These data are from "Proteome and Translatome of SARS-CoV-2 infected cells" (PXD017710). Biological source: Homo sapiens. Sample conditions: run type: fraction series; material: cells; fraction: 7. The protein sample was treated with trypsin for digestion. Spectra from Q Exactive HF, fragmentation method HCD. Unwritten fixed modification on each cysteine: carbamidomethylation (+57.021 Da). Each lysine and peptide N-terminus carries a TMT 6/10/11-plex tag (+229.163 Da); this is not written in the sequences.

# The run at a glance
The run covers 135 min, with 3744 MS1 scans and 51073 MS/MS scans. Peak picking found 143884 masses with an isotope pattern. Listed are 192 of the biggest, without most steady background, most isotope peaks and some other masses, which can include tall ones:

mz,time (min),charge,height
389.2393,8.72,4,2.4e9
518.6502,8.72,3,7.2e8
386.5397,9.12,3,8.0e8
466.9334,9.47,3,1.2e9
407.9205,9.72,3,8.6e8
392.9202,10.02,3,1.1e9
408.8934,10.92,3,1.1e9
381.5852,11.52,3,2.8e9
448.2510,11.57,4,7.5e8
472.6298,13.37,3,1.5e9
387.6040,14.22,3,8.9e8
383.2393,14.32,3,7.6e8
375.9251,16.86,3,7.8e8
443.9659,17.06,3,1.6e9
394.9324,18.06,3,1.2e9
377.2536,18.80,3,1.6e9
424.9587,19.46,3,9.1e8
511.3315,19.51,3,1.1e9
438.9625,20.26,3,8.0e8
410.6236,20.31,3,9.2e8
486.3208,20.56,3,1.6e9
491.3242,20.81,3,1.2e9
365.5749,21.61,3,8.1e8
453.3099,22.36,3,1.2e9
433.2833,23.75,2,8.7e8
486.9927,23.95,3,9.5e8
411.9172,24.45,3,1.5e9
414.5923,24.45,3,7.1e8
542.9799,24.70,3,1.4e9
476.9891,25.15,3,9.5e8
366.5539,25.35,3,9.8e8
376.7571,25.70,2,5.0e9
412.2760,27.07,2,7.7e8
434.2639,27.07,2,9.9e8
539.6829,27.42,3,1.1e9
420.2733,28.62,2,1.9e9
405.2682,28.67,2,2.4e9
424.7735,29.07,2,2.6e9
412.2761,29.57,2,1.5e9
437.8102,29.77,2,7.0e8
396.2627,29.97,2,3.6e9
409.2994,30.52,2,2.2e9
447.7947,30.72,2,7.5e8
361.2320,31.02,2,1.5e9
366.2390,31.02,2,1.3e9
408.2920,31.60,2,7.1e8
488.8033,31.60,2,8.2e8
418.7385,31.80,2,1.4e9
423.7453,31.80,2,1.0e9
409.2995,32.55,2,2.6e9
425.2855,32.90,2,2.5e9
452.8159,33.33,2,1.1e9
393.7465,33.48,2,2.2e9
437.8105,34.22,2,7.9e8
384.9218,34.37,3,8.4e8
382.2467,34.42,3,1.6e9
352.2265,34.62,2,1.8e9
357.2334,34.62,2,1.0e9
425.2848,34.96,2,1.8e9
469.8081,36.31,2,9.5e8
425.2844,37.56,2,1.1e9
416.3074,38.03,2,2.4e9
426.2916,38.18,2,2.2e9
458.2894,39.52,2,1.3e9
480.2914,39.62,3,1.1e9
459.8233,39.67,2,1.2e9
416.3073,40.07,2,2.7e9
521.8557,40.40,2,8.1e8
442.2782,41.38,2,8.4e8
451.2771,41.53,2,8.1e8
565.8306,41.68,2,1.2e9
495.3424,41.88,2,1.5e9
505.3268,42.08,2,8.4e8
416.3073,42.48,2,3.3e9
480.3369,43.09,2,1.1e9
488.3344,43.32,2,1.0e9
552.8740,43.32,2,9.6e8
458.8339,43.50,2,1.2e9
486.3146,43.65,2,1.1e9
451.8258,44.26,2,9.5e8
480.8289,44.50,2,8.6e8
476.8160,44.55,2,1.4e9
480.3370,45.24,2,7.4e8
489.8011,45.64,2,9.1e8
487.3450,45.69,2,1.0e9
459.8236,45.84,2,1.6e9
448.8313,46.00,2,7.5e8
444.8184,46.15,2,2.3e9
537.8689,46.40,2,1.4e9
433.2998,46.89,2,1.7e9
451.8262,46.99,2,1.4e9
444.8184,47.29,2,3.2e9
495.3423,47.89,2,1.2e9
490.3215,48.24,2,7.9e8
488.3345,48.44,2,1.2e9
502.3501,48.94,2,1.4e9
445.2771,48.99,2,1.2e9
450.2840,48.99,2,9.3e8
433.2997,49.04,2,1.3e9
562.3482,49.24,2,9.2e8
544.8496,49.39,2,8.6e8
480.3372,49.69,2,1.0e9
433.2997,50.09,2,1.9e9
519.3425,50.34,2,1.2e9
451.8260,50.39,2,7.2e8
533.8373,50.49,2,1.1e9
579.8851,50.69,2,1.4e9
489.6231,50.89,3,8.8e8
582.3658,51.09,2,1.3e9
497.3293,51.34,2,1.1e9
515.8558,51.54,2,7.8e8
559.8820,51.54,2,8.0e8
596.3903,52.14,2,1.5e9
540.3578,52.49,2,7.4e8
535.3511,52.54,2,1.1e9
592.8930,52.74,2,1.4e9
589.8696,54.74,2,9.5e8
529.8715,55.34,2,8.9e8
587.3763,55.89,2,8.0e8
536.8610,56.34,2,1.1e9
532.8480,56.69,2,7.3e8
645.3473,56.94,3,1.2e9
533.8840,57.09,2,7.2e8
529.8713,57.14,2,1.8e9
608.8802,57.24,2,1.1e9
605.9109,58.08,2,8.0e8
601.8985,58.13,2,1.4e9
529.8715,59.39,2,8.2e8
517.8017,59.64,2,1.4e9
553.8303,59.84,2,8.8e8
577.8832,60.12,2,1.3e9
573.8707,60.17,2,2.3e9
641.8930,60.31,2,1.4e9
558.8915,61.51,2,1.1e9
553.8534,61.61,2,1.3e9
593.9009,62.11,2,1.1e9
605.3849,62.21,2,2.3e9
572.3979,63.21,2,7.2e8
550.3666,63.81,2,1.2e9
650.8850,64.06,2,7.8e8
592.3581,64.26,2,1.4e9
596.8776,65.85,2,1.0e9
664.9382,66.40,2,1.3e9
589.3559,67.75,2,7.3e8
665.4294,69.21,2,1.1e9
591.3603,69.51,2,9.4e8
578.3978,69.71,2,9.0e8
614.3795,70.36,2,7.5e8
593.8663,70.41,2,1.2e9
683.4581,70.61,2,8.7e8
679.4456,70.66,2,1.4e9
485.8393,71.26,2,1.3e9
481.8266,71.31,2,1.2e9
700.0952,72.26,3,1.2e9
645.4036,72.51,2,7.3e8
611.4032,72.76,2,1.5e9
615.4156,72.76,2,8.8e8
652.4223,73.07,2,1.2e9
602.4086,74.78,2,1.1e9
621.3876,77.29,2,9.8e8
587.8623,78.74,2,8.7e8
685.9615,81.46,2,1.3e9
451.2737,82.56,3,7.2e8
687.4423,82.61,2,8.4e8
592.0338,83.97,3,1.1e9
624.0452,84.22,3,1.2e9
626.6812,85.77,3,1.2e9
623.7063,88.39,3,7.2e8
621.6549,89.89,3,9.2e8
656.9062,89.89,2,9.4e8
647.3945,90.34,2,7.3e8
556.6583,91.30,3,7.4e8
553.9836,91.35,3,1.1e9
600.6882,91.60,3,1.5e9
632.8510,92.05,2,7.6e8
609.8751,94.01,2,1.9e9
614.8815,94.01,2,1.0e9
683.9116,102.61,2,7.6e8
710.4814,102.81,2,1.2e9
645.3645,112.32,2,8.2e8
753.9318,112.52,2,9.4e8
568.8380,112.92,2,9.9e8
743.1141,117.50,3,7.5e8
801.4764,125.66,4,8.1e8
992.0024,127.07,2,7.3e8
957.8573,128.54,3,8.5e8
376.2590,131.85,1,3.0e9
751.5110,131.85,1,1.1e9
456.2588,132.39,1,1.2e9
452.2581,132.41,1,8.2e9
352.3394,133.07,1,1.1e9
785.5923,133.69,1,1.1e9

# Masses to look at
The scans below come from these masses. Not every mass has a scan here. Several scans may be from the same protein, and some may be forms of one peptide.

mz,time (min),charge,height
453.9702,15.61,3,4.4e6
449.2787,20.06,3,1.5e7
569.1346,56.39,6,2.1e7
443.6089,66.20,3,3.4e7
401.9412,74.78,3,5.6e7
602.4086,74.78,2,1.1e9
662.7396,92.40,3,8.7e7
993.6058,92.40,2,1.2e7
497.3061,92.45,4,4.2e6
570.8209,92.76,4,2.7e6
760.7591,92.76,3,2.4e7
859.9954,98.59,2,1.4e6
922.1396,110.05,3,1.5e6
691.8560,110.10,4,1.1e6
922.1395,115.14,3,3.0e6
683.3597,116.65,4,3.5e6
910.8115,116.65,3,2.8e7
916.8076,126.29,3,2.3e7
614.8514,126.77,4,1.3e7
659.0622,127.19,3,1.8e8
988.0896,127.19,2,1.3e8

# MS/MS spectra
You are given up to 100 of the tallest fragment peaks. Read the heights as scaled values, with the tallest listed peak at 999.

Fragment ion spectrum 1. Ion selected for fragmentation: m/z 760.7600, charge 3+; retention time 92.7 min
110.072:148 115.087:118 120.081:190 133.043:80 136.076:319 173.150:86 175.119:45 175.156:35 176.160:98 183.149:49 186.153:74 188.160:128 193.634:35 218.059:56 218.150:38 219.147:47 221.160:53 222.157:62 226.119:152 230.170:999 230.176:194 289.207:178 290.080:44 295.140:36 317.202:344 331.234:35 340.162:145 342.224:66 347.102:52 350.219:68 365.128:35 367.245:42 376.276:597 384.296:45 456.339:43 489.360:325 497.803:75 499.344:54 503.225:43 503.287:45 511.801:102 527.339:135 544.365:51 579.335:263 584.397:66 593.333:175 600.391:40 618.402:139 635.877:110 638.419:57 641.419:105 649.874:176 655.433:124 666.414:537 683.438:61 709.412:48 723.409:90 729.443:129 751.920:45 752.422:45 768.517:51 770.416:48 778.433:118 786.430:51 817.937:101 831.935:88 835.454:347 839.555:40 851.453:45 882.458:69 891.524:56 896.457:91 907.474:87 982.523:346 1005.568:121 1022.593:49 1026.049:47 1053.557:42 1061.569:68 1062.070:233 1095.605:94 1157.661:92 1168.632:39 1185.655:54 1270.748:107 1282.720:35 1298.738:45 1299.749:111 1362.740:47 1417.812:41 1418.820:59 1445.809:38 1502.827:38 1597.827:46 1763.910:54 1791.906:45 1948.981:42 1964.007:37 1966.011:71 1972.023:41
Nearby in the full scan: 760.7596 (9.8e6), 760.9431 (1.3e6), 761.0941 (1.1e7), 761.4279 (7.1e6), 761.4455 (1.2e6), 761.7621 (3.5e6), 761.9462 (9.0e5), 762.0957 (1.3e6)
What it could be:
1. SPLRPQNYLFGCELK 0.99
Source protein: Nucleophosmin (NPM1, P06748)
Fragment ions: {"y(1)+": 376.28, "y(2)+": 489.36, "y(3)+": 618.40, "y(4)+": 778.43, "y(5)+": 835.45, "y(6)+": 982.52, "y(7)+": 1095.61, "y(11)+": 1597.83, "b(1)+": 317.20, "b(3)+": 527.34, "b(4)+": 683.44, "b(4)++": 342.22, "b(7)+": 1022.59, "b(7)++": 511.80, "b(8)+": 1185.66, "b(8)++": 593.33, "b(9)+": 1298.74, "b(9)++": 649.87, "b(10)+": 1445.81, "b(10)++": 723.41, "b(11)+": 1502.83, "b(11)++": 751.92, "b(12)++": 831.94, "b(13)+": 1791.91, "b(13)++": 896.46, "y(3)-H2O+": 600.39, "b(4)-NH3+": 666.41, "b(6)-NH3+": 891.52, "b(7)-NH3+": 1005.57, "b(7)-NH3++": 503.29, "b(8)-NH3+": 1168.63, "a(1)+": 289.21, "a(3)+": 499.34, "a(8)+": 1157.66, "a(9)+": 1270.75, "a(10)+": 1417.81, "a(13)+": 1763.91, "internal GC": 218.06, "internal PQ": 226.12, "internal CE": 290.08, "internal PQN": 340.16, "internal GCE": 347.10, "internal FGC": 365.13, "internal PLR": 367.25, "internal PQNY": 503.23, "F immonium": 120.08, "C(cam) immonium": 133.04, "Y immonium": 136.08, "whole tag": 230.17, "b(11)++ isotope": 752.42, "a(10)+ isotope": 1418.82}

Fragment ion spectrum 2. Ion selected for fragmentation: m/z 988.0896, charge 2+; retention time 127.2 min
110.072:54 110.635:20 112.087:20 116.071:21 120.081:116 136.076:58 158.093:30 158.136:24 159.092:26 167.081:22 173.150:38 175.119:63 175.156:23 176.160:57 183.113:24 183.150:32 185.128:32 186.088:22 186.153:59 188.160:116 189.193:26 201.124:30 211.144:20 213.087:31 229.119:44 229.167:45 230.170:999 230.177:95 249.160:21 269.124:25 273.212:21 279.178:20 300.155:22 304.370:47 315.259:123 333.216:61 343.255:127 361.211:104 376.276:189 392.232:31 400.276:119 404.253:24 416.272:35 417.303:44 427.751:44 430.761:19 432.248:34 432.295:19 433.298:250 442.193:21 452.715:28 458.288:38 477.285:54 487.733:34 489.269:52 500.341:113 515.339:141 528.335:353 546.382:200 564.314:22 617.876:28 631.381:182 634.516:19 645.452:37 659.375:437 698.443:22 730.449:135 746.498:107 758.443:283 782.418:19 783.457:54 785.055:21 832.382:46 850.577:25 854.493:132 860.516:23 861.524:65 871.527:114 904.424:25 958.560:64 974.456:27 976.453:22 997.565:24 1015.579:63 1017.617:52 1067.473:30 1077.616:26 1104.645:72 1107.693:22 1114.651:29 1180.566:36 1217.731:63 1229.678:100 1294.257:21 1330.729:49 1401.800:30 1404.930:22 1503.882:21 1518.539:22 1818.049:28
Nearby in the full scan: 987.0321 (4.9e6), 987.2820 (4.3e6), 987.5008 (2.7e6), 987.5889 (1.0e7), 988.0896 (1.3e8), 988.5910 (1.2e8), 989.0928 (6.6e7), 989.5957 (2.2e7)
What it could be:
1. LGQMVLSGVDTVLGK 0.99
Source protein: Perilipin-3 (PLIN3, O60664)
Fragment ions: {"y(1)+": 376.28, "y(2)+": 433.30, "y(3)+": 546.38, "y(4)+": 645.45, "y(5)+": 746.50, "y(6)+": 861.52, "y(8)+": 1017.62, "y(9)+": 1104.65, "y(10)+": 1217.73, "b(1)+": 343.26, "b(2)+": 400.28, "b(3)+": 528.34, "b(4)+": 659.38, "b(5)+": 758.44, "b(6)+": 871.53, "b(7)+": 958.56, "b(8)+": 1015.58, "b(9)+": 1114.65, "b(10)+": 1229.68, "b(11)+": 1330.73, "y(2)-NH3+": 416.27, "b(8)-H2O+": 997.57, "a(1)+": 315.26, "a(3)+": 500.34, "a(4)+": 631.38, "a(5)+": 730.45, "internal GQ-CO": 158.09, "internal LS-H2O": 183.11, "internal GQ": 186.09, "internal LS": 201.12, "whole tag": 230.17}

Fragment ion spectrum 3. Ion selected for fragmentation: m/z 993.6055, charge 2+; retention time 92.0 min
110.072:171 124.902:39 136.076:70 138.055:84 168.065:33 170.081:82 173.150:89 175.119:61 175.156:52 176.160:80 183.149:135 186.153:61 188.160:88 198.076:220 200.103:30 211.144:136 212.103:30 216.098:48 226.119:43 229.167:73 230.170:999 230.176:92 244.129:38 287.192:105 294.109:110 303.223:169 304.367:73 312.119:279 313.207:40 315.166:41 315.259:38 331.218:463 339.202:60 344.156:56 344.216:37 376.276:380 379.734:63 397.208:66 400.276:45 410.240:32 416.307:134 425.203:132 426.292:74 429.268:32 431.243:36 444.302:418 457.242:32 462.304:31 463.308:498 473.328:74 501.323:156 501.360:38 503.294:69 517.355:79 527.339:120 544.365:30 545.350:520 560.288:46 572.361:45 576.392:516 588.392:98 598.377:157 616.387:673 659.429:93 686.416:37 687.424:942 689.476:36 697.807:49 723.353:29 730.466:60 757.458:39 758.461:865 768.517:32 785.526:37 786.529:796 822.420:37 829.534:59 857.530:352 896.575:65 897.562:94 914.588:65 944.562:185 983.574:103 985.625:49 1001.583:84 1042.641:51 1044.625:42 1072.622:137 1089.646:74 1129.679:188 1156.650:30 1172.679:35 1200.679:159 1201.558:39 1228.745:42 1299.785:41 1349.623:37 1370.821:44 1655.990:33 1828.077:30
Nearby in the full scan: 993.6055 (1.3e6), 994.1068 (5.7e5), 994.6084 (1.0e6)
What it could be:
1. TLTAAAVSGAQPILSK 0.99
Source protein: Perilipin-3 (PLIN3, O60664)
Fragment ions: {"y(1)+": 376.28, "y(2)+": 463.31, "y(3)+": 576.39, "y(4)+": 689.48, "y(5)+": 786.53, "y(6)+": 914.59, "y(7)+": 985.63, "y(8)+": 1042.64, "y(9)+": 1129.68, "y(10)+": 1228.75, "y(11)+": 1299.79, "y(12)+": 1370.82, "y(15)+": 1655.99, "b(1)+": 331.22, "b(2)+": 444.30, "b(3)+": 545.35, "b(4)+": 616.39, "b(5)+": 687.42, "b(6)+": 758.46, "b(7)+": 857.53, "b(8)+": 944.56, "b(9)+": 1001.58, "b(10)+": 1072.62, "b(11)+": 1200.68, "y(5)-H2O+": 768.52, "y(6)-H2O+": 896.58, "y(6)-NH3+": 897.56, "b(2)-H2O+": 426.29, "b(3)-H2O+": 527.34, "b(4)-H2O+": 598.38, "b(9)-H2O+": 983.57, "a(1)+": 303.22, "a(2)+": 416.31, "a(3)+": 517.36, "a(4)+": 588.39, "a(5)+": 659.43, "a(6)+": 730.47, "a(7)+": 829.53, "a(10)+": 1044.63, "a(11)+": 1172.68, "internal PI-CO": 183.15, "internal AQ": 200.10, "internal PI": 211.14, "internal SGA": 216.10, "internal QP": 226.12, "internal TAA": 244.13, "internal TAAA": 315.17, "internal QPI": 339.20, "internal SGAQ": 344.16, "internal AQPI": 410.24, "whole tag": 230.17}

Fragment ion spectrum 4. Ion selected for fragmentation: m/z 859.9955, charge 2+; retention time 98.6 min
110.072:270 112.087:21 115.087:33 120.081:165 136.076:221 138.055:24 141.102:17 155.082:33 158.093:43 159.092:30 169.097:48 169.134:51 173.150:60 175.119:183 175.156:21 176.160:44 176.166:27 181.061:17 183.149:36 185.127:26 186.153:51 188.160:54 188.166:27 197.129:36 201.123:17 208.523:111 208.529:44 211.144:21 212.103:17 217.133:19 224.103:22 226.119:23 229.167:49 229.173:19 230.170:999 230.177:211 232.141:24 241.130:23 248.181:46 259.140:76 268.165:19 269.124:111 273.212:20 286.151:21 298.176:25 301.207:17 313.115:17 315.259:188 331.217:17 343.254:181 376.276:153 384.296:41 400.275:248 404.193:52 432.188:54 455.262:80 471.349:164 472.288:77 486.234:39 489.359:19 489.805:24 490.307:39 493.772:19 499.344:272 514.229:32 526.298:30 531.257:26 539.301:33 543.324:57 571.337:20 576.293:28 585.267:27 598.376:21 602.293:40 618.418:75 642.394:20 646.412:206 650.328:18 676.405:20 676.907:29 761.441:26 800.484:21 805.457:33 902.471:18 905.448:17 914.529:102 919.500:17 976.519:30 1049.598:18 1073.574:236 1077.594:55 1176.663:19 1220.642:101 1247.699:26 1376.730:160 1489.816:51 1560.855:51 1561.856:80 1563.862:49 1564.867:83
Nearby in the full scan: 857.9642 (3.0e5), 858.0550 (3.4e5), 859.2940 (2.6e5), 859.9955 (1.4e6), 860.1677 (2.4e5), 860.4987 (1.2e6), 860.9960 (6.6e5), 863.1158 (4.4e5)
What it could be:
1. IGVFPGNYVAPVTR 0.99
Source protein: E3 ubiquitin-protein ligase SH3RF1 (SH3RF1, Q7Z6J0)
Fragment ions: {"y(1)+": 175.12, "y(4)+": 472.29, "y(5)+": 543.32, "y(6)+": 642.39, "y(7)+": 805.46, "y(8)+": 919.50, "y(9)+": 976.52, "y(10)+": 1073.57, "y(11)+": 1220.64, "y(13)+": 1376.73, "b(1)+": 343.25, "b(2)+": 400.28, "b(3)+": 499.34, "b(4)+": 646.41, "b(6)+": 800.48, "b(7)+": 914.53, "b(8)+": 1077.59, "b(9)+": 1176.66, "b(10)+": 1247.70, "y(1)-NH3+": 158.09, "y(2)-NH3+": 259.14, "y(4)-NH3+": 455.26, "y(5)-NH3+": 526.30, "y(8)-NH3+": 902.47, "a(1)+": 315.26, "a(3)+": 471.35, "a(4)+": 618.42, "a(8)+": 1049.60, "internal AP-CO": 141.10, "internal PG": 155.08, "internal AP": 169.10, "internal PV-CO": 169.13, "internal PV": 197.13, "internal VT": 201.12, "internal VAP": 268.17, "internal PGN": 269.12, "internal PVT": 298.18, "internal PGNY": 432.19, "internal PGNYV": 531.26, "internal PGNYVA": 602.29, "R-NH3 immonium": 112.09, "F immonium": 120.08, "Y immonium": 136.08, "whole tag": 230.17}

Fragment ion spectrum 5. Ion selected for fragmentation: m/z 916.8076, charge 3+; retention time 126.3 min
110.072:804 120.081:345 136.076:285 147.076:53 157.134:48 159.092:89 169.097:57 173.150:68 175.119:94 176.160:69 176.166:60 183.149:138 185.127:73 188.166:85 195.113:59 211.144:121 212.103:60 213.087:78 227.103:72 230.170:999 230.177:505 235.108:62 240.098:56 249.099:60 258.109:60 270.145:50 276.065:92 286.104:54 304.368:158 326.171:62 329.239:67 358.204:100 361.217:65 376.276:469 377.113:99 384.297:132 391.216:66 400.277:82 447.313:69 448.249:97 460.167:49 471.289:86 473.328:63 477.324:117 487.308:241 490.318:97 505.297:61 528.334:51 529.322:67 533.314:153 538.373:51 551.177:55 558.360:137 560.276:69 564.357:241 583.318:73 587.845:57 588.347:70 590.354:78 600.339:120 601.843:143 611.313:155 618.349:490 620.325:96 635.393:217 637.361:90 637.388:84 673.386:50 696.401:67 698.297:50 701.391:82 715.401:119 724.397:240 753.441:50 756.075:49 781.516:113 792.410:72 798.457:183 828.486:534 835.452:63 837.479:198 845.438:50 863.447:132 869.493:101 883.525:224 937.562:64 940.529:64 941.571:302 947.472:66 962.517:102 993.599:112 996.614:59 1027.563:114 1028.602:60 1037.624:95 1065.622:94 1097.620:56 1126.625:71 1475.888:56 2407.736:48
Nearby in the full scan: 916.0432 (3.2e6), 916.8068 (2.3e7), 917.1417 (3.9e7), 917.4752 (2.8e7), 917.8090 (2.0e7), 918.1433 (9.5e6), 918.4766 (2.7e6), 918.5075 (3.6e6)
What it could be:
1. VASMPLISSTCDMVSAAYASTK 0.99
Source protein: Perilipin-3 (PLIN3, O60664)
Fragment ions: {"y(1)+": 376.28, "y(2)+": 477.32, "y(3)+": 564.36, "y(4)+": 635.39, "y(5)+": 798.46, "y(6)+": 869.49, "y(7)+": 940.53, "y(8)+": 1027.56, "y(9)+": 1126.63, "b(1)+": 329.24, "b(2)+": 400.28, "b(3)+": 487.31, "b(4)+": 618.35, "b(5)+": 715.40, "b(6)+": 828.49, "b(7)+": 941.57, "b(8)+": 1028.60, "y(5)-NH3++": 391.22, "b(4)-H2O+": 600.34, "b(9)-H2O+": 1097.62, "a(4)+": 590.35, "internal TCD": 377.11, "Y immonium": 136.08, "whole tag": 230.17}

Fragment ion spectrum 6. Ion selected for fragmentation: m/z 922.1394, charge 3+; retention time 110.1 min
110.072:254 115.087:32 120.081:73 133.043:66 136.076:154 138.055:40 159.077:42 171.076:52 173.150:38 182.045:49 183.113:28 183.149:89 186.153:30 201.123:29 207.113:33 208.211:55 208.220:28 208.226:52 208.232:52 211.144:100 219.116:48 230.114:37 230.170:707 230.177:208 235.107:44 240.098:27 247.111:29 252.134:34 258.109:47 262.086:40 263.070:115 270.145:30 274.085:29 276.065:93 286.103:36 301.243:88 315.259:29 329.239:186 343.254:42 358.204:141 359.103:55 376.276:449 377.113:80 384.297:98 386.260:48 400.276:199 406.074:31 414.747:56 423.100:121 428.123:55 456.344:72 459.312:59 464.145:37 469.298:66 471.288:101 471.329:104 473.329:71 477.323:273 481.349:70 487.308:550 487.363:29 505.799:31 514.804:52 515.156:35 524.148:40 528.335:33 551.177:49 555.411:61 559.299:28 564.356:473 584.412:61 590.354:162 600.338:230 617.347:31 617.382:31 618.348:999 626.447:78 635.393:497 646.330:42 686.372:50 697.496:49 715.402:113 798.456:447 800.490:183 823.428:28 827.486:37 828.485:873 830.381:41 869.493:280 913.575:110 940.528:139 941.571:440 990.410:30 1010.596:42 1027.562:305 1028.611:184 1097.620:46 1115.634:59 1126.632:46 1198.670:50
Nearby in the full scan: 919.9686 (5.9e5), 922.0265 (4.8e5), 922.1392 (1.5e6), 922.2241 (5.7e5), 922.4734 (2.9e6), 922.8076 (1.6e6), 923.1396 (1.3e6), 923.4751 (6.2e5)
Against scan 5, this peptide measures about 16.00 Da heavier. Shared peaks include scan 5's y(2)+, y(3)+, y(4)+, y(5)+, y(6)+, y(7)+, y(8)+ and y(9)+.
What it could be:
1. VASMPLISSTCDM[Oxidation]VSAAYASTK 0.99
Source protein: Perilipin-3 (PLIN3, O60664)
Fragment ions: {"y(1)+": 376.28, "y(2)+": 477.32, "y(3)+": 564.36, "y(4)+": 635.39, "y(5)+": 798.46, "y(6)+": 869.49, "y(7)+": 940.53, "y(8)+": 1027.56, "y(9)+": 1126.63, "b(1)+": 329.24, "b(2)+": 400.28, "b(3)+": 487.31, "b(4)+": 618.35, "b(5)+": 715.40, "b(6)+": 828.49, "b(7)+": 941.57, "b(9)+": 1115.63, "y(4)-H2O+": 617.38, "b(3)-H2O+": 469.30, "b(4)-H2O+": 600.34, "b(8)-H2O+": 1010.60, "b(9)-H2O+": 1097.62, "b(10)-H2O+": 1198.67, "a(1)+": 301.24, "a(3)+": 459.31, "a(4)+": 590.35, "a(6)+": 800.49, "a(7)+": 913.58, "internal AS": 159.08, "internal IS-H2O": 183.11, "internal PL-CO": 183.15, "internal IS": 201.12, "internal AY-CO": 207.11, "internal PL": 211.14, "internal M[Oxidation]V-CO": 219.12, "internal SAA": 230.11, "internal AY": 235.11, "internal M[Oxidation]V": 247.11, "internal TC": 262.09, "internal DM[Oxidation]": 263.07, "internal CD": 276.07, "internal TCD-H2O": 359.10, "internal TCD": 377.11, "internal CDM[Oxidation]": 423.10, "internal STCD": 464.15, "internal TCDM[Oxidation]": 524.15, "C(cam) immonium": 133.04, "Y immonium": 136.08, "whole tag": 230.17}

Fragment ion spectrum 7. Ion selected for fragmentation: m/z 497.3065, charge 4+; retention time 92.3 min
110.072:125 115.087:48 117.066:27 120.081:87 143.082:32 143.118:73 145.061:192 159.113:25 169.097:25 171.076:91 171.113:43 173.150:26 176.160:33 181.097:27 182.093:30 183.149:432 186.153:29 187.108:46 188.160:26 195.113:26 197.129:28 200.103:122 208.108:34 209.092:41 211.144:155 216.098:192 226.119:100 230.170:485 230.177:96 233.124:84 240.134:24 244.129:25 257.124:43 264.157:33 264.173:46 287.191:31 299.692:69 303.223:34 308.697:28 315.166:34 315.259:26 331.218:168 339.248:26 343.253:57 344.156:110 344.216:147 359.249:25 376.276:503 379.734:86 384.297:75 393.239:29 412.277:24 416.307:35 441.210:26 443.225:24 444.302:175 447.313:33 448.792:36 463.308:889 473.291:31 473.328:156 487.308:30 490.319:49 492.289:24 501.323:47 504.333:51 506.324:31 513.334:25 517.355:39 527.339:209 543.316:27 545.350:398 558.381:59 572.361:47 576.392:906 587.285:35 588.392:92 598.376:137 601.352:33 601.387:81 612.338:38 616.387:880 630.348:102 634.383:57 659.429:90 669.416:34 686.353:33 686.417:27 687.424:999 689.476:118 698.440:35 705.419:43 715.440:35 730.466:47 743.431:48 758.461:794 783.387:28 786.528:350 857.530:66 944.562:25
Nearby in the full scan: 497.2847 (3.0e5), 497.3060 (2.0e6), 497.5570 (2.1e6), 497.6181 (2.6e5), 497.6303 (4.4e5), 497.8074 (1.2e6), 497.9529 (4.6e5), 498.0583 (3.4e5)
Same neutral mass as scan 3, in a different charge state and at about the same time. The peaks in common include that scan's b(6)+, b(7)+, b(8)+, y(1)+, y(2)+, y(3)+, y(4)+ and y(5)+.
What it could be:
1. TLTAAAVSGAQPILSK 0.99
Source protein: Perilipin-3 (PLIN3, O60664)
Fragment ions: {"y(1)+": 376.28, "y(2)+": 463.31, "y(3)+": 576.39, "y(4)+": 689.48, "y(5)+": 786.53, "b(1)+": 331.22, "b(2)+": 444.30, "b(3)+": 545.35, "b(4)+": 616.39, "b(5)+": 687.42, "b(6)+": 758.46, "b(7)+": 857.53, "b(8)+": 944.56, "y(1)-NH3+": 359.25, "y(3)-H2O+": 558.38, "y(6)-H2O++": 448.79, "b(3)-H2O+": 527.34, "b(4)-H2O+": 598.38, "b(5)-H2O+": 669.42, "a(1)+": 303.22, "a(2)+": 416.31, "a(3)+": 517.36, "a(4)+": 588.39, "a(5)+": 659.43, "a(6)+": 730.47, "internal AA-CO": 115.09, "internal SG-CO": 117.07, "internal AA": 143.08, "internal AV-CO": 143.12, "internal SG": 145.06, "internal VS-CO": 159.11, "internal VS-H2O": 169.10, "internal AV": 171.11, "internal PI-CO": 183.15, "internal VS": 187.11, "internal AQ": 200.10, "internal PI": 211.14, "internal SGA": 216.10, "internal QP": 226.12, "internal TAA": 244.13, "internal GAQ": 257.12, "internal TAAA": 315.17, "internal SGAQ": 344.16, "whole tag": 230.17}

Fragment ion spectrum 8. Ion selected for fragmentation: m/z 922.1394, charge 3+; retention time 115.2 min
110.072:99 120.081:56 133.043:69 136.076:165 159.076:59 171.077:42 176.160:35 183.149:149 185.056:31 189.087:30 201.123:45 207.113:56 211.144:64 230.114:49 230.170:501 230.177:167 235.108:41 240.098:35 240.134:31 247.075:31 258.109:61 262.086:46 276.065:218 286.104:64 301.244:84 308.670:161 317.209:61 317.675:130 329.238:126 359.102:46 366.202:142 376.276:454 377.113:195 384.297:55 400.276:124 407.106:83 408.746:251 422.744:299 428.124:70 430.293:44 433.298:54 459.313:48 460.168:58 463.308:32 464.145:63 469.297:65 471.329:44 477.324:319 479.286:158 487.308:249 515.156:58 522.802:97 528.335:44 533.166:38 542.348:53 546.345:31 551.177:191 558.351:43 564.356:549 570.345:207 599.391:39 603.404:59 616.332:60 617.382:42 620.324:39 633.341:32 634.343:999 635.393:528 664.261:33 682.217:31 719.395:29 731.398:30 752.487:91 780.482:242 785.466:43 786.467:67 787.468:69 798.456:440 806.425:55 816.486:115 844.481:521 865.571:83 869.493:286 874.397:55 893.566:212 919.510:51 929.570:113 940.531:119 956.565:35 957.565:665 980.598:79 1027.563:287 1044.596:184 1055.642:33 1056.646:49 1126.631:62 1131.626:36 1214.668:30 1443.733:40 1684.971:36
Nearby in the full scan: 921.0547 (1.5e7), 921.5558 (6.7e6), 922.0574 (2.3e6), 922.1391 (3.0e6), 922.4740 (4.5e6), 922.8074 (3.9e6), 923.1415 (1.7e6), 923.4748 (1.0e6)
The same precursor as scan 6, but 5 min later. A modification may sit on another residue here, which would move the fragments between the two sites. The peaks in common include that scan's y(2)+, y(3)+, y(4)+, y(5)+, y(6)+, y(7)+, y(8)+ and y(9)+.
What it could be:
1. VASM[Oxidation]PLISSTCDMVSAAYASTK 0.99
Source protein: Perilipin-3 (PLIN3, O60664)
Fragment ions: {"y(1)+": 376.28, "y(2)+": 477.32, "y(3)+": 564.36, "y(4)+": 635.39, "y(5)+": 798.46, "y(6)+": 869.49, "y(7)+": 940.53, "y(8)+": 1027.56, "y(9)+": 1126.63, "b(1)+": 329.24, "b(2)+": 400.28, "b(3)+": 487.31, "b(4)+": 634.34, "b(5)+": 731.40, "b(6)+": 844.48, "b(7)+": 957.57, "b(8)+": 1044.60, "b(9)+": 1131.63, "y(3)-H2O+": 546.35, "y(4)-H2O+": 617.38, "b(3)-H2O+": 469.30, "b(4)-CH4SO+": 570.35, "b(4)-H2O+": 616.33, "b(6)-CH4SO+": 780.48, "b(7)-CH4SO+": 893.57, "b(8)-CH4SO+": 980.60, "b(10)-H2O+": 1214.67, "b(12)-CH4SO+": 1443.73, "a(1)+": 301.24, "a(3)+": 459.31, "a(6)+": 816.49, "a(7)+": 929.57, "internal AS": 159.08, "internal ST-H2O": 171.08, "internal PL-CO": 183.15, "internal ST": 189.09, "internal IS": 201.12, "internal AY-CO": 207.11, "internal PL": 211.14, "internal SAA": 230.11, "internal AY": 235.11, "internal DM": 247.08, "internal TC": 262.09, "internal CD": 276.07, "internal TCD-H2O": 359.10, "internal TCD": 377.11, "internal CDM": 407.11, "internal STCD": 464.15, "C(cam) immonium": 133.04, "Y immonium": 136.08, "whole tag": 230.17}

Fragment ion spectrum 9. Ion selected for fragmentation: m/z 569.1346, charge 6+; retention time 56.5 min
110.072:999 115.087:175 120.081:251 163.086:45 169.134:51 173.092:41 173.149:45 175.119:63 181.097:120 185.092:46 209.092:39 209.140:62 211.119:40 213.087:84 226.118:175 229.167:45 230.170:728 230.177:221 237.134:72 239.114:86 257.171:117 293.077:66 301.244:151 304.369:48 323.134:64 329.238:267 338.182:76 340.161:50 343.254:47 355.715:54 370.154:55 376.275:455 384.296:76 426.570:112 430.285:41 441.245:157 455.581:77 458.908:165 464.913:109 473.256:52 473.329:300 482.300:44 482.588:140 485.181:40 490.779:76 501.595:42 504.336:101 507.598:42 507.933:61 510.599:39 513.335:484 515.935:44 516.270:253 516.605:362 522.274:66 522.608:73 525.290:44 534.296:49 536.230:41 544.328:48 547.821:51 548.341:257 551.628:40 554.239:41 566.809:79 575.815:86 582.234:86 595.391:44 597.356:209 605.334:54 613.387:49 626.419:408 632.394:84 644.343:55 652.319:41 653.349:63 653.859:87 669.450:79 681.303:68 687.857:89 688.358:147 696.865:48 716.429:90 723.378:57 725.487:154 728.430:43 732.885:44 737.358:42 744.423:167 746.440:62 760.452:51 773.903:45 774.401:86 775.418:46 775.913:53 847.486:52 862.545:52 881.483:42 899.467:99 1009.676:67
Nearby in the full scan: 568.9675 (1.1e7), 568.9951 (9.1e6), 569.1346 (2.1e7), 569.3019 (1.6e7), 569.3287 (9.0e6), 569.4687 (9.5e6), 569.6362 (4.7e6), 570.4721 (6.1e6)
What it could be:
1. VPGNFHVSTHSATAQPQNPDMTHVIHK with an M+1 precursor 0.99
Source protein: Endoplasmic reticulum-Golgi intermediate compartment protein 1 (ERGIC1, Q969X5)
Fragment ions: {"y(1)+": 376.28, "y(2)+": 513.34, "y(2)++": 257.17, "y(3)+": 626.42, "y(4)+": 725.49, "y(5)+": 862.55, "y(6)++": 482.30, "y(7)++": 547.82, "y(8)++": 605.33, "y(9)++": 653.86, "b(1)+": 329.24, "b(4)+": 597.36, "b(5)+": 744.42, "b(6)+": 881.48, "b(6)++": 441.25, "b(7)++": 490.78, "b(8)++": 534.30, "b(10)++": 653.35, "b(11)++": 696.87, "b(11)+++": 464.91, "b(13)+++": 522.27, "b(8)-H2O++": 525.29, "b(9)-H2O++": 575.82, "b(10)-H2O++": 644.34, "b(11)-H2O++": 687.86, "b(11)-NH3++": 688.36, "b(12)-H2O++": 723.38, "b(13)-H2O++": 773.90, "a(1)+": 301.24, "a(5)+": 716.43, "internal AT": 173.09, "internal PD-CO": 185.09, "internal HV-CO": 209.14, "internal TH-CO": 211.12, "internal PD": 213.09, "internal QP": 226.12, "internal HV": 237.13, "internal TH": 239.11, "internal THV": 338.18, "internal PQN": 340.16, "internal MTH": 370.15, "internal DMTH": 485.18, "internal PDMTH": 582.23, "internal PGNFHV": 652.32, "internal PDMTHV": 681.30, "H immonium": 110.07, "F immonium": 120.08, "whole tag": 230.17, "b(13)+++ isotope": 522.61, "b(13)-H2O++ isotope": 774.40}

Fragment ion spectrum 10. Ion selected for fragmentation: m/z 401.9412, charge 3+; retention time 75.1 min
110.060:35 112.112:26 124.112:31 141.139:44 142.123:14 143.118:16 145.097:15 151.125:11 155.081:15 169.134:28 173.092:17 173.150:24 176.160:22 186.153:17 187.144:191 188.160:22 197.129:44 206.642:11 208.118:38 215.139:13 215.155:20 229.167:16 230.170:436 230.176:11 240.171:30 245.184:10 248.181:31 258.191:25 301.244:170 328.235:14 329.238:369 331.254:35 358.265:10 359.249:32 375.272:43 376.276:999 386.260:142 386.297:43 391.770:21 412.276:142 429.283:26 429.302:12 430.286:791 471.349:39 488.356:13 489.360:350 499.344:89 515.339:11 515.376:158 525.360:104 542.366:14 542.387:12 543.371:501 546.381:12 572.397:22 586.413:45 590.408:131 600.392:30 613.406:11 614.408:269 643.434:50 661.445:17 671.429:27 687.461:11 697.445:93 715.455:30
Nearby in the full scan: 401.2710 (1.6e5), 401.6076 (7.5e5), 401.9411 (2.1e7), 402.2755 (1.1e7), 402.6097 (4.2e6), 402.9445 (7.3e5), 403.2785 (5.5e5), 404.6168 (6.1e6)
What it could be:
1. VTLATLK 0.99
Source protein: Nucleophosmin (NPM1, P06748)
Fragment ions: {"y(1)+": 376.28, "y(2)+": 489.36, "y(2)++": 245.18, "y(3)+": 590.41, "y(4)+": 661.45, "b(1)+": 329.24, "b(2)+": 430.29, "b(3)+": 543.37, "b(4)+": 614.41, "b(5)+": 715.46, "y(1)-H2O+": 358.27, "y(1)-NH3+": 359.25, "y(2)-H2O+": 471.35, "y(3)-H2O+": 572.40, "y(4)-H2O+": 643.43, "y(6)-H2O++": 429.28, "b(2)-H2O+": 412.28, "b(3)-H2O+": 525.36, "b(5)-H2O+": 697.45, "a(1)+": 301.24, "a(3)+": 515.38, "a(4)+": 586.41, "a(5)+": 687.46, "internal AT-CO": 145.10, "internal AT-H2O": 155.08, "internal AT": 173.09, "internal TL-CO": 187.14, "internal TL-H2O": 197.13, "internal TL": 215.14, "whole tag": 230.17}

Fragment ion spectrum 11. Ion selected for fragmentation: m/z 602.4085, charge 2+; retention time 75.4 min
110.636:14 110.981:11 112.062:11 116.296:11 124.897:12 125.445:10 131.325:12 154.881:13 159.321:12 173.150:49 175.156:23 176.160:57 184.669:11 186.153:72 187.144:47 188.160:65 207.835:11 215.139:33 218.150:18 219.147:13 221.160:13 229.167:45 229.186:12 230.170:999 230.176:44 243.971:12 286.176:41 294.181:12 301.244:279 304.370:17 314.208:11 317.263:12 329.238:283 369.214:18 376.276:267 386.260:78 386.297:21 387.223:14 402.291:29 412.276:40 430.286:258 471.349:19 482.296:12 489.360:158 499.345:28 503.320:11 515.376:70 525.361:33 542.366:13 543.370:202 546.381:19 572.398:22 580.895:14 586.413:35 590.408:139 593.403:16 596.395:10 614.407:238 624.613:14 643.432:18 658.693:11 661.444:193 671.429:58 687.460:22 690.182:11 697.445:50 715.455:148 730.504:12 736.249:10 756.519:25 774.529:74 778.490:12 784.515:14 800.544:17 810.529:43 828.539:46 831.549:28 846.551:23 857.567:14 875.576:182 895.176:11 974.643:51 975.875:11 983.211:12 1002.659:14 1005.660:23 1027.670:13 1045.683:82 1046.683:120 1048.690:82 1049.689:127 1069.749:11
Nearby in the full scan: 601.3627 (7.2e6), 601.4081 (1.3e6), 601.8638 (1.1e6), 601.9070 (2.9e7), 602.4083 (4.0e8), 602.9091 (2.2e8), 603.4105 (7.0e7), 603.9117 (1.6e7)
Same neutral mass as scan 10, at another charge and at about the same time. Shared peaks include that scan's b(2)+, b(3)+, b(4)+, b(5)+, y(1)+, y(2)+, y(3)+ and y(4)+.
What it could be:
1. VTLATLK 0.99
Source protein: Nucleophosmin (NPM1, P06748)
Fragment ions: {"y(1)+": 376.28, "y(2)+": 489.36, "y(3)+": 590.41, "y(4)+": 661.44, "y(5)+": 774.53, "y(6)+": 875.58, "b(1)+": 329.24, "b(2)+": 430.29, "b(3)+": 543.37, "b(4)+": 614.41, "b(5)+": 715.46, "b(6)+": 828.54, "y(2)-H2O+": 471.35, "y(3)-H2O+": 572.40, "y(4)-H2O+": 643.43, "y(5)-H2O+": 756.52, "y(6)-H2O+": 857.57, "b(2)-H2O+": 412.28, "b(3)-H2O+": 525.36, "b(4)-H2O+": 596.40, "b(5)-H2O+": 697.45, "b(6)-H2O+": 810.53, "a(1)+": 301.24, "a(2)+": 402.29, "a(3)+": 515.38, "a(4)+": 586.41, "a(5)+": 687.46, "a(6)+": 800.54, "precursor-H2O++": 593.40, "internal TL-CO": 187.14, "internal TL": 215.14, "internal TLA": 286.18, "internal TLAT": 387.22, "whole tag": 230.17}

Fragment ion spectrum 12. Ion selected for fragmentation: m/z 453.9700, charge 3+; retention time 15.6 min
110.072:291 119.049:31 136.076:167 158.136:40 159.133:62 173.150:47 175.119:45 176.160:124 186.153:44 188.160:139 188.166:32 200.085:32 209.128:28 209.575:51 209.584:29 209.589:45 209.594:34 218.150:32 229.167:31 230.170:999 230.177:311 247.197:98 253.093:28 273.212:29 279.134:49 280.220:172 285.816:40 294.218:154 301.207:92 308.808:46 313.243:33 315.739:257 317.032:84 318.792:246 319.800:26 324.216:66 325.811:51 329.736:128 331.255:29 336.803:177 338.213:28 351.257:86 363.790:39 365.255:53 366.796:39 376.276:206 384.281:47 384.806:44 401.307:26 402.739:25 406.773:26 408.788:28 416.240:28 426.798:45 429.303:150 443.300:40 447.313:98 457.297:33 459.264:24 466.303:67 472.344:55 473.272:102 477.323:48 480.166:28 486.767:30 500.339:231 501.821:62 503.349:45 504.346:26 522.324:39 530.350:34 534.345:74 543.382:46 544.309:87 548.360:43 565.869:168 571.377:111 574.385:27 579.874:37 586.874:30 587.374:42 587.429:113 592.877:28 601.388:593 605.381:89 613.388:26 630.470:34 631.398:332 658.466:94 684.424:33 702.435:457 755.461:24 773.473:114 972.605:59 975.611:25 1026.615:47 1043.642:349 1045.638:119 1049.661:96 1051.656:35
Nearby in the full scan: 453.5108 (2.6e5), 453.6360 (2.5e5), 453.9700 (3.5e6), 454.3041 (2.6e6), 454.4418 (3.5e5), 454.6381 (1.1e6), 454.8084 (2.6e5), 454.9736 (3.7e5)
What it could be:
1. KAGTPAK 0.35
2. KAGPTAK 0.20
3. AAKSPAK 0.05
Source protein: Troponin T, fast skeletal muscle (TNNT3, P45378), if the peptide is right
Fragment ions (first sequence): {"y(1)+": 376.28, "y(2)+": 447.31, "y(5)+": 702.44, "y(6)+": 773.47, "b(1)+": 587.43, "b(1)++": 294.22, "b(2)+": 658.47, "b(2)++": 329.74, "b(5)++": 457.30, "y(2)-H2O+": 429.30, "y(5)-H2O+": 684.42, "y(6)-H2O+": 755.46, "a(2)+": 630.47, "whole tag": 230.17}

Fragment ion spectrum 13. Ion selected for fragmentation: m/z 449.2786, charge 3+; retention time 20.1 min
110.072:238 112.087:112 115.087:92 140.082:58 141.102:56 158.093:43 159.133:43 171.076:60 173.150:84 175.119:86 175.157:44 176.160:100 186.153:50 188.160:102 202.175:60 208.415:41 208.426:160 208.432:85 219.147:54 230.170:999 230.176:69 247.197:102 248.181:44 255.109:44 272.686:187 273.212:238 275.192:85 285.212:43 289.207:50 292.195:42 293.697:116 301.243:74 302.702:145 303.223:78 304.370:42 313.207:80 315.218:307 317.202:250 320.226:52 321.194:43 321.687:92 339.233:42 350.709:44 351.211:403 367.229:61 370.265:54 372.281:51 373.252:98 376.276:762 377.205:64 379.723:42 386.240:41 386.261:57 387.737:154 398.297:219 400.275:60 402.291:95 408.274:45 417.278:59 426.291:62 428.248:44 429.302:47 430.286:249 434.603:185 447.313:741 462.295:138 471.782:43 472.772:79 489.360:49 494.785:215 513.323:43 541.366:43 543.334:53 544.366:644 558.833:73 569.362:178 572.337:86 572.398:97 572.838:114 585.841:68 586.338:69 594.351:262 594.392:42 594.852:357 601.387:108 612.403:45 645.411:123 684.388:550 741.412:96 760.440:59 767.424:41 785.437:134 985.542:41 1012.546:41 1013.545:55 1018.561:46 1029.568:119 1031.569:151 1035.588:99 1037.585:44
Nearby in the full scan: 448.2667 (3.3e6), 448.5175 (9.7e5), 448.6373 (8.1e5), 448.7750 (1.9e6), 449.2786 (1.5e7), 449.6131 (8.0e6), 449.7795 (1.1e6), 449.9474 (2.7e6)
What it could be:
1. SIRDTPAK 0.99
Source protein: Nucleophosmin (NPM1, P06748)
Fragment ions: {"y(1)+": 376.28, "y(2)+": 447.31, "y(3)+": 544.37, "y(3)++": 272.69, "y(4)+": 645.41, "y(5)+": 760.44, "b(1)+": 317.20, "b(2)+": 430.29, "b(3)++": 293.70, "b(4)++": 351.21, "y(2)-H2O+": 429.30, "b(3)-NH3+": 569.36, "b(4)-NH3+": 684.39, "b(5)-NH3+": 785.44, "a(1)+": 289.21, "a(2)+": 402.29, "R-NH3 immonium": 112.09, "whole tag": 230.17}

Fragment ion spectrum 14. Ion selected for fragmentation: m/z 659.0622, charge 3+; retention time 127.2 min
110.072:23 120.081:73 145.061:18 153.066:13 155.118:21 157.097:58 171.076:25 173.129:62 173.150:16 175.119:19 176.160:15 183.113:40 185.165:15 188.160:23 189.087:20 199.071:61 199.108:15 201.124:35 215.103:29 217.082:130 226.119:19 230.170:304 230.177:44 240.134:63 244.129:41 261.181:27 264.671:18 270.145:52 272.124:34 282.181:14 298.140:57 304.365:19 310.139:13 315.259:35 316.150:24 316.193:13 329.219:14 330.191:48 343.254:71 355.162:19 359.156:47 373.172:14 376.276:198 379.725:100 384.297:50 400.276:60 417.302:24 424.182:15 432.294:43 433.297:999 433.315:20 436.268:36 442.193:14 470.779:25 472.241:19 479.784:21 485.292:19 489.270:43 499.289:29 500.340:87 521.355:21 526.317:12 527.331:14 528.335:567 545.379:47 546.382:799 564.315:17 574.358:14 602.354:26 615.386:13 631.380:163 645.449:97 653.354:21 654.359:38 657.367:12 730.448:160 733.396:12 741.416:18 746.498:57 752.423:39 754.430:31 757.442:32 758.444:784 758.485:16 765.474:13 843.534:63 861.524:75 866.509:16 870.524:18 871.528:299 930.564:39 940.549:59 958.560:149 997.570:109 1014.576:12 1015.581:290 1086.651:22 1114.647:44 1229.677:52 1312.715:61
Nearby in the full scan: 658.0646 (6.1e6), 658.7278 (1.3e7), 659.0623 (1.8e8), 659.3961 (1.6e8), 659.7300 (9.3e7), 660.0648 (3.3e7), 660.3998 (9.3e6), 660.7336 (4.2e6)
The same neutral mass as scan 2, at another charge and at about the same time. The peaks in common include that scan's b(9)+, b(10)+, y(1)+, y(2)+, y(3)+, y(4)+, y(5)+ and y(6)+.
What it could be:
1. LGQMVLSGVDTVLGK 0.99
Source protein: Perilipin-3 (PLIN3, O60664)
Fragment ions: {"y(1)+": 376.28, "y(2)+": 433.30, "y(3)+": 546.38, "y(4)+": 645.45, "y(5)+": 746.50, "y(6)+": 861.52, "b(1)+": 343.25, "b(2)+": 400.28, "b(3)+": 528.34, "b(5)+": 758.44, "b(6)+": 871.53, "b(7)+": 958.56, "b(8)+": 1015.58, "b(9)+": 1114.65, "b(10)+": 1229.68, "b(5)-NH3+": 741.42, "b(7)-H2O+": 940.55, "b(8)-H2O+": 997.57, "b(11)-H2O+": 1312.72, "a(1)+": 315.26, "a(3)+": 500.34, "a(5)+": 730.45, "a(6)+": 843.53, "a(7)+": 930.56, "a(9)+": 1086.65, "internal SG": 145.06, "internal GV": 157.10, "internal LS-CO": 173.13, "internal LS-H2O": 183.11, "internal DT-CO": 189.09, "internal DT-H2O": 199.07, "internal LS": 201.12, "internal VD": 215.10, "internal DT": 217.08, "internal SGV-H2O": 226.12, "internal SGV": 244.13, "internal GVD": 272.12, "internal VDT-H2O": 298.14, "internal VDT": 316.15, "internal SGVD": 359.16, "internal GVDT": 373.17, "whole tag": 230.17}

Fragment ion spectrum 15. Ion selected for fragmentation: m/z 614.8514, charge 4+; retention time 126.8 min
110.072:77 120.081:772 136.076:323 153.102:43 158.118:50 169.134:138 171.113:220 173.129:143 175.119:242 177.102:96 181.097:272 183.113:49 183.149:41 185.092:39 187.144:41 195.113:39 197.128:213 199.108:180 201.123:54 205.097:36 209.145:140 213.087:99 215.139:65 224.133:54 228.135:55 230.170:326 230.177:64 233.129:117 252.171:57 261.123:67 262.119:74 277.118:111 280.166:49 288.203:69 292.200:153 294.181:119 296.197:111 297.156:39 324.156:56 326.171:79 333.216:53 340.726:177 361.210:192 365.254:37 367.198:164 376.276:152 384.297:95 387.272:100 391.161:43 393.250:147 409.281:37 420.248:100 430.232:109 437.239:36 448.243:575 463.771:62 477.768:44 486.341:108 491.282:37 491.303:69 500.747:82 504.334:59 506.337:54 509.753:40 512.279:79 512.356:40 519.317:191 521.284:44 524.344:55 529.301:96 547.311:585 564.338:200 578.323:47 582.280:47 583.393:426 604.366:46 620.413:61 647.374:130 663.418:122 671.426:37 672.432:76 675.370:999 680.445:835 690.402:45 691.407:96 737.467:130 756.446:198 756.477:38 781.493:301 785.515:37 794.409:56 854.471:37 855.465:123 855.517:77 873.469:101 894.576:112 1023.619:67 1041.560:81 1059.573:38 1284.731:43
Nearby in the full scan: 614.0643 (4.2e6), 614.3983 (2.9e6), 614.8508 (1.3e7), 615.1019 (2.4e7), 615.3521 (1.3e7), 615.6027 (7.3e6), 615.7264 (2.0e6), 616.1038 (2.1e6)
What it could be:
1. MSVQPTVSLGGFEITPPVVLR 0.99
Source protein: Nucleophosmin (NPM1, P06748)
Fragment ions: {"y(1)+": 175.12, "y(2)+": 288.20, "y(3)+": 387.27, "y(4)+": 486.34, "y(5)+": 583.39, "y(5)++": 292.20, "y(6)+": 680.45, "y(6)++": 340.73, "y(7)+": 781.49, "y(8)+": 894.58, "y(9)+": 1023.62, "y(12)+": 1284.73, "b(1)+": 361.21, "b(2)+": 448.24, "b(3)+": 547.31, "b(4)+": 675.37, "b(6)+": 873.47, "b(8)+": 1059.57, "y(6)-NH3+": 663.42, "y(13)-H2O++": 690.40, "b(2)-H2O+": 430.23, "b(3)-H2O+": 529.30, "b(6)-H2O+": 855.47, "b(8)-H2O+": 1041.56, "a(1)+": 333.22, "a(2)+": 420.25, "a(3)+": 519.32, "a(4)+": 647.37, "internal PV-CO": 169.13, "internal LG": 171.11, "internal TV-CO": 173.13, "internal GF-CO": 177.10, "internal PT-H2O": 181.10, "internal TV-H2O": 183.11, "internal IT-CO": 187.14, "internal PP": 195.11, "internal PV": 197.13, "internal PT": 199.11, "internal TV": 201.12, "internal GF": 205.10, "internal IT": 215.14, "internal VQ": 228.14, "internal GGF": 262.12, "internal FE": 277.12, "internal PPV": 294.18, "internal PVV": 296.20, "internal GGFE": 391.16, "internal PPVV": 393.25, "internal PVVL": 409.28, "internal PPVVL": 506.34, "F immonium": 120.08, "whole tag": 230.17}

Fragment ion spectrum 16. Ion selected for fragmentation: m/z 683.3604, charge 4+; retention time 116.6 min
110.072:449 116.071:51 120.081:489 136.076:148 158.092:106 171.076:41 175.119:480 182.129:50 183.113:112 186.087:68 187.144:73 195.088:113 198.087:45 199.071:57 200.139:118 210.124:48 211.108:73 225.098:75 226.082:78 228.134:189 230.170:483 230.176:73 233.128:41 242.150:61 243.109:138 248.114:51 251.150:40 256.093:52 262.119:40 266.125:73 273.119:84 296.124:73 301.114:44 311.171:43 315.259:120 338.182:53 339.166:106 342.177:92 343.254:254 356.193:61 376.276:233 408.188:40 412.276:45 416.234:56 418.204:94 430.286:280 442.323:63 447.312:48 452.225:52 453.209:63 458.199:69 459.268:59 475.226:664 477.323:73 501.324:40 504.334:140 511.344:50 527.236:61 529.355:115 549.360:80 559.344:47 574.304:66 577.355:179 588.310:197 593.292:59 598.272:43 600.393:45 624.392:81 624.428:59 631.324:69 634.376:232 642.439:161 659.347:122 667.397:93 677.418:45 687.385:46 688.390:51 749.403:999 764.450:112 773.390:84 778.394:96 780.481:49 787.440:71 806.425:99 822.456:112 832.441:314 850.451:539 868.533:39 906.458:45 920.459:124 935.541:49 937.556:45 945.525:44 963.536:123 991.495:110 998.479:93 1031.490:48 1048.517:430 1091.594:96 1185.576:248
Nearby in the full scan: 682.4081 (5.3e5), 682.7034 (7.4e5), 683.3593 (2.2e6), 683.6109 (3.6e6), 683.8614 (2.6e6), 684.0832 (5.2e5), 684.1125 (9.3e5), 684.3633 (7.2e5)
What it could be:
1. LSFGDTLQVQNIHGAFNALGGADR 0.99
Source protein: Endoplasmic reticulum-Golgi intermediate compartment protein 1 (ERGIC1, Q969X5)
Fragment ions: {"y(1)+": 175.12, "y(4)+": 418.20, "y(5)+": 475.23, "y(6)+": 588.31, "y(7)+": 659.35, "y(8)+": 773.39, "y(9)+": 920.46, "y(10)+": 991.50, "y(11)+": 1048.52, "y(12)+": 1185.58, "y(12)++": 593.29, "b(1)+": 343.25, "b(2)+": 430.29, "b(3)+": 577.36, "b(4)+": 634.38, "b(5)+": 749.40, "b(6)+": 850.45, "b(7)+": 963.54, "b(8)+": 1091.59, "y(1)-NH3+": 158.09, "y(2)-NH3+": 273.12, "y(5)-NH3+": 458.20, "y(11)-NH3+": 1031.49, "b(2)-H2O+": 412.28, "b(3)-H2O+": 559.34, "b(6)-H2O+": 832.44, "b(7)-H2O+": 945.53, "a(1)+": 315.26, "a(3)+": 549.36, "a(6)+": 822.46, "a(7)+": 935.54, "internal NA": 186.09, "internal HG": 195.09, "internal QV-CO": 200.14, "internal QV": 228.13, "internal LQ": 242.15, "internal QN": 243.11, "internal IH": 251.15, "internal FN": 262.12, "internal HGA": 266.13, "internal GGAD": 301.11, "internal VQN": 342.18, "internal QVQ": 356.19, "H immonium": 110.07, "F immonium": 120.08, "whole tag": 230.17}

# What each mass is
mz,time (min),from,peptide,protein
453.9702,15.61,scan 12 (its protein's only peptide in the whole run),KAGTPAK (only a guess),"TNNT3, if the peptide is right (rests on one peptide)"
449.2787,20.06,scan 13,SIRDTPAK,NPM1
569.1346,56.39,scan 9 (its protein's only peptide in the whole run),VPGNFHVSTHSATAQPQNPDMTHVIHK with an M+1 precursor,ERGIC1 (rests on one peptide)
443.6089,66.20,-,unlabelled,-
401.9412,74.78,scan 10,VTLATLK,NPM1
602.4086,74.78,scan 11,VTLATLK,NPM1
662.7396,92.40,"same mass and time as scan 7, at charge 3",TLTAAAVSGAQPILSK,PLIN3
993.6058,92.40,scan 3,TLTAAAVSGAQPILSK,PLIN3
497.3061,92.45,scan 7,TLTAAAVSGAQPILSK,PLIN3
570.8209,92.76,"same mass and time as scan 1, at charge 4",SPLRPQNYLFGCELK,NPM1
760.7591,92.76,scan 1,SPLRPQNYLFGCELK,NPM1
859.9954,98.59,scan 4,IGVFPGNYVAPVTR,SH3RF1
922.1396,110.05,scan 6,VASMPLISSTCDM[Oxidation]VSAAYASTK,PLIN3
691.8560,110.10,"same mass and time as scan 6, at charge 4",VASMPLISSTCDM[Oxidation]VSAAYASTK,PLIN3
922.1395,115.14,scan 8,VASM[Oxidation]PLISSTCDMVSAAYASTK,PLIN3
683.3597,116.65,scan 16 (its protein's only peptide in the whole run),LSFGDTLQVQNIHGAFNALGGADR,ERGIC1 (rests on one peptide)
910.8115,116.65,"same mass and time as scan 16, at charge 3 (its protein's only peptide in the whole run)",LSFGDTLQVQNIHGAFNALGGADR,ERGIC1 (rests on one peptide)
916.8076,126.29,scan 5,VASMPLISSTCDMVSAAYASTK,PLIN3
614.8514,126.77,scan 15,MSVQPTVSLGGFEITPPVVLR,NPM1
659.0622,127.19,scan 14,LGQMVLSGVDTVLGK,PLIN3
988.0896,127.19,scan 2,LGQMVLSGVDTVLGK,PLIN3

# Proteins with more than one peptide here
- Scans 1, 10, 11, 13 and 15: 4 peptides of Nucleophosmin (NPM1, P06748). These scans cover residues 10-24, 74-101 and 195-202 of its 294 residues.
- Scans 2, 3, 5, 6, 7, 8 and 14: 3 peptides of Perilipin-3 (PLIN3, O60664). These scans cover residues 29-50, 69-84 and 181-195 of its 434 residues.
- Scans 9 and 16: 2 peptides of Endoplasmic reticulum-Golgi intermediate compartment protein 1 (ERGIC1, Q969X5). These scans cover residues 126-176 of its 290 residues.